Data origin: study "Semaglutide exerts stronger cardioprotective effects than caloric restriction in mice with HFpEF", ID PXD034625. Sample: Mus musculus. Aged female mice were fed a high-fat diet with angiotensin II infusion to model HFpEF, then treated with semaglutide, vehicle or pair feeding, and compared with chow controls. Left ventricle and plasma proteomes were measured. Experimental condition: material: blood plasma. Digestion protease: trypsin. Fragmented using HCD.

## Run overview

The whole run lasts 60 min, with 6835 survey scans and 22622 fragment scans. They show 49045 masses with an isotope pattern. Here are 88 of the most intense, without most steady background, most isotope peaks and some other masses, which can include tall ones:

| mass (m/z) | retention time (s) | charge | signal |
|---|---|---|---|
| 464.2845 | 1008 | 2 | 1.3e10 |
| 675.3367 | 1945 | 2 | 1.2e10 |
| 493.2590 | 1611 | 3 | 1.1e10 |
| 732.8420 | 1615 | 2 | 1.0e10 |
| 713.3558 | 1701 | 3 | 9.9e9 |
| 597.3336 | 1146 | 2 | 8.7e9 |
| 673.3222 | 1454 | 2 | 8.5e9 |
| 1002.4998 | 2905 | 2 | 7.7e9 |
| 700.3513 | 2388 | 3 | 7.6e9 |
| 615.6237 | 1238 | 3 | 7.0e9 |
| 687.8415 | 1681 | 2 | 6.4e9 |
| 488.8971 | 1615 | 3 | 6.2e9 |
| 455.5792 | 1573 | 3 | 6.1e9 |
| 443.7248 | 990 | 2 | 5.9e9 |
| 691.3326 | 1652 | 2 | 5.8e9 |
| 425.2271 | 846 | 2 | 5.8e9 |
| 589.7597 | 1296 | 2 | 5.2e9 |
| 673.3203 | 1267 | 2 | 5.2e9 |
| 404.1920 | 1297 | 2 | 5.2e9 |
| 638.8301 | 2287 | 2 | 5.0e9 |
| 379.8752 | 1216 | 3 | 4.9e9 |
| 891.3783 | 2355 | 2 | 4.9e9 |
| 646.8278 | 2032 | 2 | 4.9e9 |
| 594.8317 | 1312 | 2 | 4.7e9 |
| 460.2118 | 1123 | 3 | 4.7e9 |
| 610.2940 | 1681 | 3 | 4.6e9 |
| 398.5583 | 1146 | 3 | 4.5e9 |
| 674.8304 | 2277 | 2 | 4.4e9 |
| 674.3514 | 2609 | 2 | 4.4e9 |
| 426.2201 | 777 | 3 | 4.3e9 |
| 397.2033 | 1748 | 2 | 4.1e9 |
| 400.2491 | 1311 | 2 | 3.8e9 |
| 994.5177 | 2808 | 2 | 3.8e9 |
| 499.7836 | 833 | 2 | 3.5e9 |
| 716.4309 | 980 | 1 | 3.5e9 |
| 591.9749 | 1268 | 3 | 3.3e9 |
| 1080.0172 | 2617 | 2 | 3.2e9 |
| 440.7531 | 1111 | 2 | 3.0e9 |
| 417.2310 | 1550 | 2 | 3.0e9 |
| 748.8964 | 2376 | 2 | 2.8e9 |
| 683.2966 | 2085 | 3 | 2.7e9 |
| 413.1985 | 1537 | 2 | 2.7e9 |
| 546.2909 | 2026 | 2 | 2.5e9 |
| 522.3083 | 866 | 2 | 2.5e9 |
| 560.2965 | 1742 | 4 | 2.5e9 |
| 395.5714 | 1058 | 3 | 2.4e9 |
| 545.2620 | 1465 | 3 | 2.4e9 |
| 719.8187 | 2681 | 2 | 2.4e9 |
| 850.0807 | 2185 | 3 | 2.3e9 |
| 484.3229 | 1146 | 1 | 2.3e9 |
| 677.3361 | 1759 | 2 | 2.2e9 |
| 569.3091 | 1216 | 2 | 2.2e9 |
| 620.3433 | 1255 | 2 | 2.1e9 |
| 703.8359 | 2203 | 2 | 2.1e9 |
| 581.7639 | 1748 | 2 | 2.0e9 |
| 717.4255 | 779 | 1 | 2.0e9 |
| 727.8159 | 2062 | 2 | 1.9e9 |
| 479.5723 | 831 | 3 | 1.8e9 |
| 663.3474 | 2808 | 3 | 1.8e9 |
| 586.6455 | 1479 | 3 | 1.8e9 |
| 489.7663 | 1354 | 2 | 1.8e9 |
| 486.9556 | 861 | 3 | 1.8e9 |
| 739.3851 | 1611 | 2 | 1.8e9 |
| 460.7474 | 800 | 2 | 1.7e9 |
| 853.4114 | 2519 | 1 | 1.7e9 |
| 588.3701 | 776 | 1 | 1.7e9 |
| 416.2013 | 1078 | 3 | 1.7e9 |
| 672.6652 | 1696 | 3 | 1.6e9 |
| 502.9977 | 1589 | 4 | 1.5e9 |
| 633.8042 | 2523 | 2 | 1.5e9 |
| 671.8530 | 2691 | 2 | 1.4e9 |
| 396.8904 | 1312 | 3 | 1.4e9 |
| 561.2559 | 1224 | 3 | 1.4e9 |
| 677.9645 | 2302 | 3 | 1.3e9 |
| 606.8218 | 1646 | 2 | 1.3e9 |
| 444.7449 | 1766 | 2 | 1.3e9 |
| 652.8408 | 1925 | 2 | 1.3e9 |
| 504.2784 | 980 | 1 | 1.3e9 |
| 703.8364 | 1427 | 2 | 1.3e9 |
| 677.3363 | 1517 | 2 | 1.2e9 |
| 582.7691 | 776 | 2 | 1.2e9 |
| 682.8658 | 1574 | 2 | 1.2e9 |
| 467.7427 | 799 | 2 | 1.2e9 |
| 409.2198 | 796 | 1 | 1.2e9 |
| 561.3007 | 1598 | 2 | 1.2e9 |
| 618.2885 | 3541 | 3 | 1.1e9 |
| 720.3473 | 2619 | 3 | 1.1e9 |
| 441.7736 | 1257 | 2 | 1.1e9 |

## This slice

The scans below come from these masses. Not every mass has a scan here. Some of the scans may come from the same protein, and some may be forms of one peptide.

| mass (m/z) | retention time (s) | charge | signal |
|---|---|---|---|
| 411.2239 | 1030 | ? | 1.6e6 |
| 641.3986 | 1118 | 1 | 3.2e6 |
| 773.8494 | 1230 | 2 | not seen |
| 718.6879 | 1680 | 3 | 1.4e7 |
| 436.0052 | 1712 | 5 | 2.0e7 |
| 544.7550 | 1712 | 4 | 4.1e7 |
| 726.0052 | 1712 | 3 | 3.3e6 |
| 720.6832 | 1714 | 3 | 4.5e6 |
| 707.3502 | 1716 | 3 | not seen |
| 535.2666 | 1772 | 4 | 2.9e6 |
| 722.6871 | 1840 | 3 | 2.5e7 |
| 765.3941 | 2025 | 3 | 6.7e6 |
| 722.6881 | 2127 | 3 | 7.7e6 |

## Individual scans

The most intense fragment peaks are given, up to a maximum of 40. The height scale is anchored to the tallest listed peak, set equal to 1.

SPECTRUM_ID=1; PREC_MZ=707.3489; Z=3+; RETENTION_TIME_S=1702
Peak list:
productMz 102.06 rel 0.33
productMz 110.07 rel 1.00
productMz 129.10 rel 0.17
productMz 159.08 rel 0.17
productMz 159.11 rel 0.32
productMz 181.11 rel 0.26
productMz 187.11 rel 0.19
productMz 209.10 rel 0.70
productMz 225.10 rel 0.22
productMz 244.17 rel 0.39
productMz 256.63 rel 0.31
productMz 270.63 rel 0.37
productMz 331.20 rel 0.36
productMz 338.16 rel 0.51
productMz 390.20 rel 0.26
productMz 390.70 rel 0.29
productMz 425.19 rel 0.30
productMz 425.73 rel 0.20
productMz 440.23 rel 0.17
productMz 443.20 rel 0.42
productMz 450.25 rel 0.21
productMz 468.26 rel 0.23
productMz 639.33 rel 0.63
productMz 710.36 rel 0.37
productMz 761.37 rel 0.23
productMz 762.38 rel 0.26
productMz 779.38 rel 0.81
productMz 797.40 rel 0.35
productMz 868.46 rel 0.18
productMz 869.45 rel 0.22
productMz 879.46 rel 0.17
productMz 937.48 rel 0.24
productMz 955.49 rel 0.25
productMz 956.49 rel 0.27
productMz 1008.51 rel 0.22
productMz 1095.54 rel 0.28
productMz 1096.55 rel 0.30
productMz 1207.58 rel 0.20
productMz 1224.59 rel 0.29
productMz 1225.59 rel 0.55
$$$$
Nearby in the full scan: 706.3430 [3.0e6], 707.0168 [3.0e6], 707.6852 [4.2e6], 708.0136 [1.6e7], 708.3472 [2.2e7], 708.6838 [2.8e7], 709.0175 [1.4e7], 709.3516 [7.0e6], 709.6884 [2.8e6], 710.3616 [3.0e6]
Top hit: HAFSPVASVESAS(-18.01)GETLHSPK (about even); or HAFSPVASVES(-18.01)ASGETLHSPK (less likely)
The fragments leave the site open.
Marked peaks (first sequence): y2 at 244.17 | y3 at 331.20 | y4 at 468.26 | y8 at 868.46 | y9 at 937.48 | y10 at 1008.51 | y11 at 1095.54 | y12 at 1224.59 | b2 at 209.10 | b4 at 443.20 | b5 2+ at 270.63 | b6 at 639.33 | b7 at 710.36 | b8 at 797.40 | y1-H2O at 129.10 | y4-H2O at 450.25 | b3-H2O at 338.16 | b4-H2O at 425.19 | b8-H2O at 779.38 | b8-H2O 2+ at 390.20 | a2 at 181.11 | internal-AS at 159.08 | internal-SV-CO at 159.11 | internal-SV at 187.11 | internal-HS at 225.10 | immonium E at 102.06 | immonium H at 110.07 | y11 isotope at 1096.55

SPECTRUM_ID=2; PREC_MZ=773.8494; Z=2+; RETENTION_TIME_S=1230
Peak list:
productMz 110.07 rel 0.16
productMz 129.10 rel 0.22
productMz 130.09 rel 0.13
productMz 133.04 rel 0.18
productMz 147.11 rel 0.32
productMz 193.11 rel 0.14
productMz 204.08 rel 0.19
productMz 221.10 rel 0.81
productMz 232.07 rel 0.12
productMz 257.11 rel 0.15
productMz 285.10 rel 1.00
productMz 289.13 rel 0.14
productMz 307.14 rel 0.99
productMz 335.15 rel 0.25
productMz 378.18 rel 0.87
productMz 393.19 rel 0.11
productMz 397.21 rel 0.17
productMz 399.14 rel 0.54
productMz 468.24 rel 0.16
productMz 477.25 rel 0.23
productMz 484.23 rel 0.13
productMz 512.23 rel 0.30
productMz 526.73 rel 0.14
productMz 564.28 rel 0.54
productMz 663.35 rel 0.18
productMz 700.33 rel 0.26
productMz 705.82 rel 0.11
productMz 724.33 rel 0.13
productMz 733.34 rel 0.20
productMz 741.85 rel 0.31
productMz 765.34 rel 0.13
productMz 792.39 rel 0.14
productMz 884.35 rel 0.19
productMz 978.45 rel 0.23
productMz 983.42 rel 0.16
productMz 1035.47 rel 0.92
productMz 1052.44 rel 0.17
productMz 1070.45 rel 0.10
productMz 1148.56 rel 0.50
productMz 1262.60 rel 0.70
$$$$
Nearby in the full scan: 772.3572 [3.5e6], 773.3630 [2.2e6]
Top hit: M(+15.99)HNLGGEEVSVAC(+57.02)K (highly likely); or MH(+15.99)NLGGEEVSVAC(+57.02)K (less likely)
The fragments leave the site open.
Marked peaks (first sequence): y1 at 147.11 | y2 at 307.14 | y3 at 378.18 | y4 at 477.25 | y5 at 564.28 | y6 at 663.35 | y7 at 792.39 | y9 at 978.45 | y10 at 1035.47 | y11 at 1148.56 | y12 at 1262.60 | y13 2+ at 700.33 | b2 at 285.10 | b3 at 399.14 | b4 at 512.23 | b8 at 884.35 | b9 at 983.42 | b10 at 1070.45 | y1-H2O at 129.10 | y1-NH3 at 130.09 | y2-H2O at 289.13 | b2-CH4SO at 221.10 | b3-CH4SO at 335.15 | b10-H2O at 1052.44 | b10-H2O 2+ at 526.73 | a2 at 257.11 | a4 at 484.23 | p-CH4SO 2+ at 741.85 | p-NH3 2+ at 765.34 | internal-AC(+57.02) at 232.07 | immonium H at 110.07 | immonium C(cam) at 133.04

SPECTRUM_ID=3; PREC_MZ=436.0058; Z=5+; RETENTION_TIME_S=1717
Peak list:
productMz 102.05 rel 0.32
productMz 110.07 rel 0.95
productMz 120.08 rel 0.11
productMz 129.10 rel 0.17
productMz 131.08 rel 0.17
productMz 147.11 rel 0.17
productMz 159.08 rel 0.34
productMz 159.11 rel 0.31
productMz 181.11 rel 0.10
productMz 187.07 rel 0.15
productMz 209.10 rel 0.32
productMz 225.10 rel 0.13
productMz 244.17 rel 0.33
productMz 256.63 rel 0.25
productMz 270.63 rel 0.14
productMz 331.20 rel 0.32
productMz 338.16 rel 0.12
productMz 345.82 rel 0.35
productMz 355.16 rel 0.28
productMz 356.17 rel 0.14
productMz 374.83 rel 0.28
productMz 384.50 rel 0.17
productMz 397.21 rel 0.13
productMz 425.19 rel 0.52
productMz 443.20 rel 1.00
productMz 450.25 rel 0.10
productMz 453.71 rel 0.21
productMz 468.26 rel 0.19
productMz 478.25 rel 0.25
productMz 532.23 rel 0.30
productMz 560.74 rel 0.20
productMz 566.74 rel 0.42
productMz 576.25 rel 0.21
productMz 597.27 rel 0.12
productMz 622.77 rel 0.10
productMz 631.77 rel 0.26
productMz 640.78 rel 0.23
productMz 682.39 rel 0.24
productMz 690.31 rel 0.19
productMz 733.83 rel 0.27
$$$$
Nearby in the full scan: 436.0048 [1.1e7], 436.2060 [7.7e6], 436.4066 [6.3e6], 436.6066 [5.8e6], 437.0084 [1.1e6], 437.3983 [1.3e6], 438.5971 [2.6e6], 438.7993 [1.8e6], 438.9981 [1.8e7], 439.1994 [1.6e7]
Top hit: HAFSPVASVESASGETLHSPK with a calcium ion in place of two protons (+37.947 Da) (unlocalised) (highly likely)
Marked peaks: y1 at 147.11 | y2 at 244.17 | y3 at 331.20 | y4 at 468.26 | y6 at 682.39 | y9 2+ at 478.25 | y12 2+ at 640.78 | y13 2+ at 690.31 | y14 2+ at 733.83 | b2 at 209.10 | b3 at 356.17 | b4 at 443.20 | b5 2+ at 270.63 | b10 2+ at 532.23 | y1-H2O at 129.10 | y4-H2O at 450.25 | y7-H2O 2+ at 397.21 | y12-H2O 2+ at 631.77 | b3-H2O at 338.16 | b4-H2O at 425.19 | b11-H2O 2+ at 566.74 | a2 at 181.11 | internal-AS-CO at 131.08 | internal-AS at 159.08 | internal-GE at 187.07 | internal-HS at 225.10 | immonium E at 102.05 | immonium H at 110.07 | immonium F at 120.08

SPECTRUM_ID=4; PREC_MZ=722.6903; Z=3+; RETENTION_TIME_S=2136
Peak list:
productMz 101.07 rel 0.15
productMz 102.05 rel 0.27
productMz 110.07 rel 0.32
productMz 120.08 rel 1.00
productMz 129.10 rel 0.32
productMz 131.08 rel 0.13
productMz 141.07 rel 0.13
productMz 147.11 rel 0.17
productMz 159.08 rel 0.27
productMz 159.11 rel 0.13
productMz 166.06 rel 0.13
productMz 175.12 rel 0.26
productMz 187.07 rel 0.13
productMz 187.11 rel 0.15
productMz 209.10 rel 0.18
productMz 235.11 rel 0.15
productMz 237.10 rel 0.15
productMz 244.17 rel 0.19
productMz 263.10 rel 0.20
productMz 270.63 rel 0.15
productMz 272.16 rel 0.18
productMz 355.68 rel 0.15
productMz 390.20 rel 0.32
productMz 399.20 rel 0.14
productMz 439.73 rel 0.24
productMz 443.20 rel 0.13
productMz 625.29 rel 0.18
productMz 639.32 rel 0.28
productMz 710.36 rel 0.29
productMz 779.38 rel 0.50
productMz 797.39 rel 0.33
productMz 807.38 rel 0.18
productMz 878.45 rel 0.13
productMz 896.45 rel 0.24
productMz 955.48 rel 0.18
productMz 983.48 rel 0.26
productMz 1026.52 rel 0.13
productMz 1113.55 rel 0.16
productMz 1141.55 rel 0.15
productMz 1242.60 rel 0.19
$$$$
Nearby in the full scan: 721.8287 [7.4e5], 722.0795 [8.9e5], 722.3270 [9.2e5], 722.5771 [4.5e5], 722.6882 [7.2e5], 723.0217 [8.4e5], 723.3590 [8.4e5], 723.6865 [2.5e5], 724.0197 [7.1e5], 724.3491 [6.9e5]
Top hit: no reliable match

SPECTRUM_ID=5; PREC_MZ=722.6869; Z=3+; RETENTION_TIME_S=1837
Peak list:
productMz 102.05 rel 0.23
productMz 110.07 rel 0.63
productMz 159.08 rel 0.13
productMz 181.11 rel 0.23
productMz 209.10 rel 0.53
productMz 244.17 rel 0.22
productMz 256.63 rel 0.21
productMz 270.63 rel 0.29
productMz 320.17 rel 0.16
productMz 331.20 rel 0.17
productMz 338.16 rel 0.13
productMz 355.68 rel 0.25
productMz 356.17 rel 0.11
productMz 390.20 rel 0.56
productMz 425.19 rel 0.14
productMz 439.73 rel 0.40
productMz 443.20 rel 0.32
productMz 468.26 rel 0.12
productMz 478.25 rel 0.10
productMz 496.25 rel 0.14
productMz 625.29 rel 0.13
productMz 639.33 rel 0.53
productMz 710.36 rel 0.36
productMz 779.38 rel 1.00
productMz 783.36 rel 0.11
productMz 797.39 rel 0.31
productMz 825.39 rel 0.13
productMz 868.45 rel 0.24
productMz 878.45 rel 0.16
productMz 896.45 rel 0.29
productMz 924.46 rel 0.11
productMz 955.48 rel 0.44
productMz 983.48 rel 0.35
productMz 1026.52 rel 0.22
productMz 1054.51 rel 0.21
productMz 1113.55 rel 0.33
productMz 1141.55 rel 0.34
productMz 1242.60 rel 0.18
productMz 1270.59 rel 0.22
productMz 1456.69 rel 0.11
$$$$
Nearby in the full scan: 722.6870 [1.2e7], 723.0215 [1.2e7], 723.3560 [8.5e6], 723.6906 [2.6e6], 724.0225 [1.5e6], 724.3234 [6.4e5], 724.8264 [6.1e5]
Compared with scan 3, the neutral mass is about 9.95 Da lighter. The peaks in common include scan 3's b2, b3, b4, b5 2+, y2, y3, y4 and y9 2+.
Top hit: HAFSPVASVES(+27.99)ASGETLHSPK (more likely than not); or HAFSPVASVESAS(+27.99)GETLHSPK (less likely)
The fragments leave the site open.
Marked peaks (first sequence): y2 at 244.17 | y3 at 331.20 | y4 at 468.26 | y8 at 868.45 | y9 at 955.48 | y9 2+ at 478.25 | y10 at 1026.52 | y11 at 1141.55 | y12 at 1270.59 | y14 at 1456.69 | b2 at 209.10 | b3 at 356.17 | b4 at 443.20 | b5 2+ at 270.63 | b6 at 639.33 | b6 2+ at 320.17 | b7 at 710.36 | b7 2+ at 355.68 | b8 at 797.39 | b3-H2O at 338.16 | b4-H2O at 425.19 | b8-H2O at 779.38 | b8-H2O 2+ at 390.20 | b9-H2O at 878.45 | b9-H2O 2+ at 439.73 | a2 at 181.11 | internal-AS at 159.08 | immonium E at 102.05 | immonium H at 110.07

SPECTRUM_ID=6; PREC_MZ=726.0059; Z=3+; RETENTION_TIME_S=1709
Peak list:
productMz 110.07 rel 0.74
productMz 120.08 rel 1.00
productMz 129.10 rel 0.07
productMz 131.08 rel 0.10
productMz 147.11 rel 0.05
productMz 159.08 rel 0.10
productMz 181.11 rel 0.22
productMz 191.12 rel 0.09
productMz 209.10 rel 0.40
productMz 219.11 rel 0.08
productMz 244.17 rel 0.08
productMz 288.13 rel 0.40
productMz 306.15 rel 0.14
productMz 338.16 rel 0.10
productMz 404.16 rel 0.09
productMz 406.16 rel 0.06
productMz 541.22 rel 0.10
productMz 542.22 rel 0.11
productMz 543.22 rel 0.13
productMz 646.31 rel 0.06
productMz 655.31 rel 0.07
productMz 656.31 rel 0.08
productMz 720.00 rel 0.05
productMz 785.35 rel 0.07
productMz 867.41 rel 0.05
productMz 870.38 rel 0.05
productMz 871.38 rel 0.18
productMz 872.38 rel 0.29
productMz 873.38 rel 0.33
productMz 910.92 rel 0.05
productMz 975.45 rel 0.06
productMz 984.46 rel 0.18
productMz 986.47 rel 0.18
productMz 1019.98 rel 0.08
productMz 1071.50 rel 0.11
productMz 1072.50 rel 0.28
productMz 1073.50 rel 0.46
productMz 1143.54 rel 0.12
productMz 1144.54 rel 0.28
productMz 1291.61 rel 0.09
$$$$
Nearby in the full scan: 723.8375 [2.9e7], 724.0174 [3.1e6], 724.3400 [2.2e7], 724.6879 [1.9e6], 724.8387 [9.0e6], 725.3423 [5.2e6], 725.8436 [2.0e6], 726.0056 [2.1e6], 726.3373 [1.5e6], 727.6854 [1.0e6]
Top hit: HAFSPVASVESASGETLHSPK with a calcium ion in place of two protons (+37.947 Da) (unlocalised) (about even)
Marked peaks: y1 at 147.11 | y2 at 244.17 | y17 2+ at 867.41 | y18 2+ at 910.92 | y19 2+ at 984.46 | y20 2+ at 1019.98 | b2 at 209.10 | y1-H2O at 129.10 | y19-H2O 2+ at 975.45 | b3-H2O at 338.16 | b14-H2O 2+ at 655.31 | a2 at 181.11 | p-H2O 3+ at 720.00 | internal-AS-CO at 131.08 | internal-AS at 159.08 | internal-AF-CO at 191.12 | internal-AF at 219.11 | internal-AFS-H2O at 288.13 | internal-AFS at 306.15 | immonium H at 110.07 | immonium F at 120.08

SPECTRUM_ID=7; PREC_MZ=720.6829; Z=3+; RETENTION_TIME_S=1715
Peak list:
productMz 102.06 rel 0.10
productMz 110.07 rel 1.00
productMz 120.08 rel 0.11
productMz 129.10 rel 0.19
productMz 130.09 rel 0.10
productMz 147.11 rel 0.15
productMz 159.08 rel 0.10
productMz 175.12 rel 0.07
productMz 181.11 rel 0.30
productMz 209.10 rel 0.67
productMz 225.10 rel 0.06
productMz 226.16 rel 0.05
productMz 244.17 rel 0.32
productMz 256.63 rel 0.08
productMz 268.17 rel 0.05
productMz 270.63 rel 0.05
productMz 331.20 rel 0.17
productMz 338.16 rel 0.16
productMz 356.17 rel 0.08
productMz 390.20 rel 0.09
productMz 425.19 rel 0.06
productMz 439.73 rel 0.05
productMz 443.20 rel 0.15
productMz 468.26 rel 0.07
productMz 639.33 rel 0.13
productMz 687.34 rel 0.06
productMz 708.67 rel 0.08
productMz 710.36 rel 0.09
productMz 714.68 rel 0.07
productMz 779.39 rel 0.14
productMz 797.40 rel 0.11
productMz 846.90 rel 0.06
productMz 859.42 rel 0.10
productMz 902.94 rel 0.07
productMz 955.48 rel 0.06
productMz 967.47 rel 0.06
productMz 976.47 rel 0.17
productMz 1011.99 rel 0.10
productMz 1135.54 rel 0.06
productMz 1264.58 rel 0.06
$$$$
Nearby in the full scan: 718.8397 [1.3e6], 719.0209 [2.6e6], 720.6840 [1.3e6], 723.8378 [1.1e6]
Against scan 3, this peptide measures about 15.97 Da lighter. The peaks in common include scan 3's b2, b3, b4, b5 2+, y1, y2, y3 and y4.
Top hit: HAFSPVASVESASGETLHSPK and a sodium ion in place of a proton (+21.982 Da), position not fixed by the fragments (highly likely)
Marked peaks: y1 at 147.11 | y2 at 244.17 | y3 at 331.20 | y4 at 468.26 | y9 at 955.48 | y12 at 1264.58 | y17 2+ at 859.42 | y18 2+ at 902.94 | y19 2+ at 976.47 | y20 2+ at 1011.99 | b2 at 209.10 | b3 at 356.17 | b4 at 443.20 | b5 2+ at 270.63 | b6 at 639.33 | b7 at 710.36 | b8 at 797.40 | b17 2+ at 846.90 | y1-H2O at 129.10 | y1-NH3 at 130.09 | y2-H2O at 226.16 | y19-H2O 2+ at 967.47 | b3-H2O at 338.16 | b4-H2O at 425.19 | b8-H2O at 779.39 | b8-H2O 2+ at 390.20 | b9-H2O 2+ at 439.73 | a2 at 181.11 | p-H2O 3+ at 714.68 | internal-AS at 159.08 | internal-HS at 225.10 | internal-PVA at 268.17 | immonium E at 102.06 | immonium H at 110.07 | immonium F at 120.08

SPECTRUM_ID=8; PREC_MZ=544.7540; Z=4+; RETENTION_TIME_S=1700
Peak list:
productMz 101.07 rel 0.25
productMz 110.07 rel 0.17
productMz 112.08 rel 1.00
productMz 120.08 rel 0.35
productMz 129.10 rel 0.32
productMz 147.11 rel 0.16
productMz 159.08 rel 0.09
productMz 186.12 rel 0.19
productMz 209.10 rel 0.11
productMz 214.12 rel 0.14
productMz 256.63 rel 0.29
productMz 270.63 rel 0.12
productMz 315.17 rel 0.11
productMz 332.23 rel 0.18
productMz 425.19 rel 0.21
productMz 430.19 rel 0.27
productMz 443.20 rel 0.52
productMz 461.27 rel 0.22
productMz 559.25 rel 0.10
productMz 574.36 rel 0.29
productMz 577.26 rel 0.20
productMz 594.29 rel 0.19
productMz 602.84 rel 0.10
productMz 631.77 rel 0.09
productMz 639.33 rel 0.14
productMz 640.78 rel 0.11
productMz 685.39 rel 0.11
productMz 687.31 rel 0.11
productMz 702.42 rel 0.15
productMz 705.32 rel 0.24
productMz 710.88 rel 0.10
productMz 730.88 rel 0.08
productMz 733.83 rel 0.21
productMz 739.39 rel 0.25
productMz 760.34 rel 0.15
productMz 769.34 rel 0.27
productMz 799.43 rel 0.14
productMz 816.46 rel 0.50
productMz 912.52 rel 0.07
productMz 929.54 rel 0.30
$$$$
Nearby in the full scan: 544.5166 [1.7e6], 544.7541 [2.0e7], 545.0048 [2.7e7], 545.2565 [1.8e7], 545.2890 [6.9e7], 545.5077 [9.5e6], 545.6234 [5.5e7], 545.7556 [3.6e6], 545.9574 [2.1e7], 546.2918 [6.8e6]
Top hit: HAFSPVASVESASGETLHSPK with a calcium ion in place of two protons (+37.947 Da); the site is not settled (about even)
Marked peaks: y1 at 147.11 | y7 2+ at 425.19 | y12 2+ at 640.78 | y14 2+ at 733.83 | y15 2+ at 769.34 | b2 at 209.10 | b4 at 443.20 | b5 2+ at 270.63 | b6 at 639.33 | y1-H2O at 129.10 | y12-H2O 2+ at 631.77 | y15-H2O 2+ at 760.34 | immonium H at 110.07 | immonium F at 120.08

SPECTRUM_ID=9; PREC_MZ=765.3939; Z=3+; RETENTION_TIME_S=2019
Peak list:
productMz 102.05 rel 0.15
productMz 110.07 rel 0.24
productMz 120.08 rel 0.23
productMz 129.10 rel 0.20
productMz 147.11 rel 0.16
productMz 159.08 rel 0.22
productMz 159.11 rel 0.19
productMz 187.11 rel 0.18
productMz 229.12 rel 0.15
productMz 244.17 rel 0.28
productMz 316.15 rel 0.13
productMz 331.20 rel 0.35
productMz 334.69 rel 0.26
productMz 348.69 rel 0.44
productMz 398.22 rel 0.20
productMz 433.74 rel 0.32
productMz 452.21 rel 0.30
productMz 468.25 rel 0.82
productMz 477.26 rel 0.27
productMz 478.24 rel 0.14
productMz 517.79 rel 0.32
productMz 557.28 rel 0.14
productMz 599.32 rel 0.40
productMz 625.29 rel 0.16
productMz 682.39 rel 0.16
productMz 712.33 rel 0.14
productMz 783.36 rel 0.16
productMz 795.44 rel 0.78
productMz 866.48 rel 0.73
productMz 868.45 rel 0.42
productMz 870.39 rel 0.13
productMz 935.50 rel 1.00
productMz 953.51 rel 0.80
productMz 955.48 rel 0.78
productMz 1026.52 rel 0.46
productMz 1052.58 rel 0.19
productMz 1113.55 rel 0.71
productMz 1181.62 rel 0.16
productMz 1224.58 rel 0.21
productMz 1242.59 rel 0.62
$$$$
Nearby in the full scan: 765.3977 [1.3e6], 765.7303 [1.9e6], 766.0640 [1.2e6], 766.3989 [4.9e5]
Against scan 3, the neutral mass is about 118.17 Da heavier. The peaks in common include that scan's y1, y2, y3, y4, y6 and y9 2+.
Top hit: RHAFSPVASVESASGETLHSPK (highly likely)
Marked peaks: y1 at 147.11 | y2 at 244.17 | y3 at 331.20 | y4 at 468.25 | y6 at 682.39 | y8 at 868.45 | y9 at 955.48 | y9 2+ at 478.24 | y10 at 1026.52 | y11 at 1113.55 | y11 2+ at 557.28 | y12 at 1242.59 | b6 2+ at 348.69 | b7 at 795.44 | b7 2+ at 398.22 | b8 at 866.48 | b8 2+ at 433.74 | b9 at 953.51 | b9 2+ at 477.26 | b10 at 1052.58 | b11 at 1181.62 | y1-H2O at 129.10 | y12-H2O at 1224.58 | b9-H2O at 935.50 | b10-H2O 2+ at 517.79 | internal-AS at 159.08 | internal-SV-CO at 159.11 | internal-SV at 187.11 | internal-VE at 229.12 | internal-SVE at 316.15 | immonium E at 102.05 | immonium H at 110.07 | immonium F at 120.08

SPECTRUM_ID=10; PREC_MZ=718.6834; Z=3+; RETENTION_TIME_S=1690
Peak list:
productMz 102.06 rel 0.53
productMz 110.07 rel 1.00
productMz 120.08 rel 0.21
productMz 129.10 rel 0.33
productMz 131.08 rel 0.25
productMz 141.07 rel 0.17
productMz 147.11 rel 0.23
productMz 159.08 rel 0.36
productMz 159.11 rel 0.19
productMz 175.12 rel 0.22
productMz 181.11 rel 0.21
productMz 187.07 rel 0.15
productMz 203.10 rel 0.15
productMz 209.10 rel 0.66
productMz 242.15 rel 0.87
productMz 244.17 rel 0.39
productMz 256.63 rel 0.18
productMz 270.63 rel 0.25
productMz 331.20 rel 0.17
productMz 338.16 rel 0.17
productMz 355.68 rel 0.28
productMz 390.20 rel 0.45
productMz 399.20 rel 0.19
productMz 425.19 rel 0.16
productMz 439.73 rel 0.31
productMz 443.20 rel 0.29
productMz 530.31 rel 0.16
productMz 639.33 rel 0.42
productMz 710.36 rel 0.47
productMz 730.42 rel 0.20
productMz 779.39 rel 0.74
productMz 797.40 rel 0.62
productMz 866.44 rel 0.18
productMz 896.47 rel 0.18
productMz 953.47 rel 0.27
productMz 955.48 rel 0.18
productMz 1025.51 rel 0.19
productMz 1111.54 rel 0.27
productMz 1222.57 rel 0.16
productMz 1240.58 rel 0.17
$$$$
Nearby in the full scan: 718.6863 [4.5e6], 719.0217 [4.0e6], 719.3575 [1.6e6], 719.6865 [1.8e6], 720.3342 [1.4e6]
Top hit: unknown

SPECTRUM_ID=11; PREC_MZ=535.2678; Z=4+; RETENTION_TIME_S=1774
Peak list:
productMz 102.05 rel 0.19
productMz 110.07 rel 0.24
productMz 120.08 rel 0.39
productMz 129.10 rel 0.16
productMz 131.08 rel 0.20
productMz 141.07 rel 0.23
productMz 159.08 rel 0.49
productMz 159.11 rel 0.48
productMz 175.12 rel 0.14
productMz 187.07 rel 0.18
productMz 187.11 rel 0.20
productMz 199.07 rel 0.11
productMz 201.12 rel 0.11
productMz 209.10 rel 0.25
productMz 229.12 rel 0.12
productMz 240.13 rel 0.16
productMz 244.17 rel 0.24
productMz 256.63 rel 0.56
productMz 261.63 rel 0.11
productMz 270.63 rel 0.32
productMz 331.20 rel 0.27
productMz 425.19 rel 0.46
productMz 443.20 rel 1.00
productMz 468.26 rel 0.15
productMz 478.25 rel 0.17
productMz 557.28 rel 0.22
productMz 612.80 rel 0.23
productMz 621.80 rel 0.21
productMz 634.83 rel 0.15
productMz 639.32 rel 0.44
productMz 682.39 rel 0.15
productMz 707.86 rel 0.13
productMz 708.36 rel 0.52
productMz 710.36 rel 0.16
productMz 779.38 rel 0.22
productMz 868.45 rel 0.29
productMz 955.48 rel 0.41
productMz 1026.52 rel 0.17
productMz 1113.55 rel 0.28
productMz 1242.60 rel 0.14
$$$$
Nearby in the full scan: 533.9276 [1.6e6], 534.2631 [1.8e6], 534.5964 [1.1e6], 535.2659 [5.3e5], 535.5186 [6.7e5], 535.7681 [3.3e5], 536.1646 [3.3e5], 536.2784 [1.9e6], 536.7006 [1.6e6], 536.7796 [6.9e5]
Relative to scan 7, the neutral mass is about 21.98 Da lighter. Shared peaks include scan 7's b4, b5 2+, b6, b7, y2, y3, y4 and y9. Moved by the same mass: scan 7's y12 to 1242.60.
Top hit: HAFSPVASVESASGETLHSPK (almost certain)
Marked peaks: y2 at 244.17 | y3 at 331.20 | y4 at 468.26 | y6 at 682.39 | y8 at 868.45 | y9 at 955.48 | y9 2+ at 478.25 | y10 at 1026.52 | y11 at 1113.55 | y11 2+ at 557.28 | y12 at 1242.60 | y12 2+ at 621.80 | b2 at 209.10 | b4 at 443.20 | b5 2+ at 270.63 | b6 at 639.32 | b7 at 710.36 | y1-H2O at 129.10 | y12-H2O 2+ at 612.80 | b4-H2O at 425.19 | b5-H2O 2+ at 261.63 | b8-H2O at 779.38 | internal-AS-CO at 131.08 | internal-AS-H2O at 141.07 | internal-AS at 159.08 | internal-SV-CO at 159.11 | internal-GE at 187.07 | internal-SV at 187.11 | internal-VE-CO at 201.12 | internal-VE at 229.12 | immonium E at 102.05 | immonium H at 110.07 | immonium F at 120.08

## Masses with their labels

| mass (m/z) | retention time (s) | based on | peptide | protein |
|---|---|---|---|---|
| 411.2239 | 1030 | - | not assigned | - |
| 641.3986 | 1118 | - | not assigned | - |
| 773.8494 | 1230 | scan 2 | M(+15.99)HNLGGEEVSVAC(+57.02)K (site uncertain) | Ahsg |
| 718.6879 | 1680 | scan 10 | not assigned | - |
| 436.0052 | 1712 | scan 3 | HAFSPVASVESASGETLHSPK + a calcium ion in place of two protons (+37.947 Da) (site open) | Ahsg |
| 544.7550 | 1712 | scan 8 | HAFSPVASVESASGETLHSPK + a calcium ion in place of two protons (+37.947 Da) (site open) (only a guess) | Ahsg, if the peptide is right |
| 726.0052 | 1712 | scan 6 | HAFSPVASVESASGETLHSPK with a calcium ion in place of two protons (+37.947 Da); the site is not settled (only a guess) | Ahsg, if the peptide is right |
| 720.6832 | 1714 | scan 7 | HAFSPVASVESASGETLHSPK, carrying a sodium ion in place of a proton (+21.982 Da) at an undetermined site | Ahsg |
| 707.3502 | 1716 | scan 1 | HAFSPVASVESAS(-18.01)GETLHSPK (uncertain) | Ahsg, if the peptide is right |
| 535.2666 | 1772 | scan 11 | HAFSPVASVESASGETLHSPK | Ahsg |
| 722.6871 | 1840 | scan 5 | HAFSPVASVES(+27.99)ASGETLHSPK (site uncertain) | Ahsg |
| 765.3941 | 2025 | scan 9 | RHAFSPVASVESASGETLHSPK | Ahsg |
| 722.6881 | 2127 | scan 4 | not assigned | - |

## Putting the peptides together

- Scans 2, 3, 5, 7, 9 and 11: 3 peptides of Alpha-2-HS-glycoprotein (Ahsg, P29699). These scans cover residues 235-248 and 301-322 of its 345 residues. Scans 1, 6 and 8 may belong here too.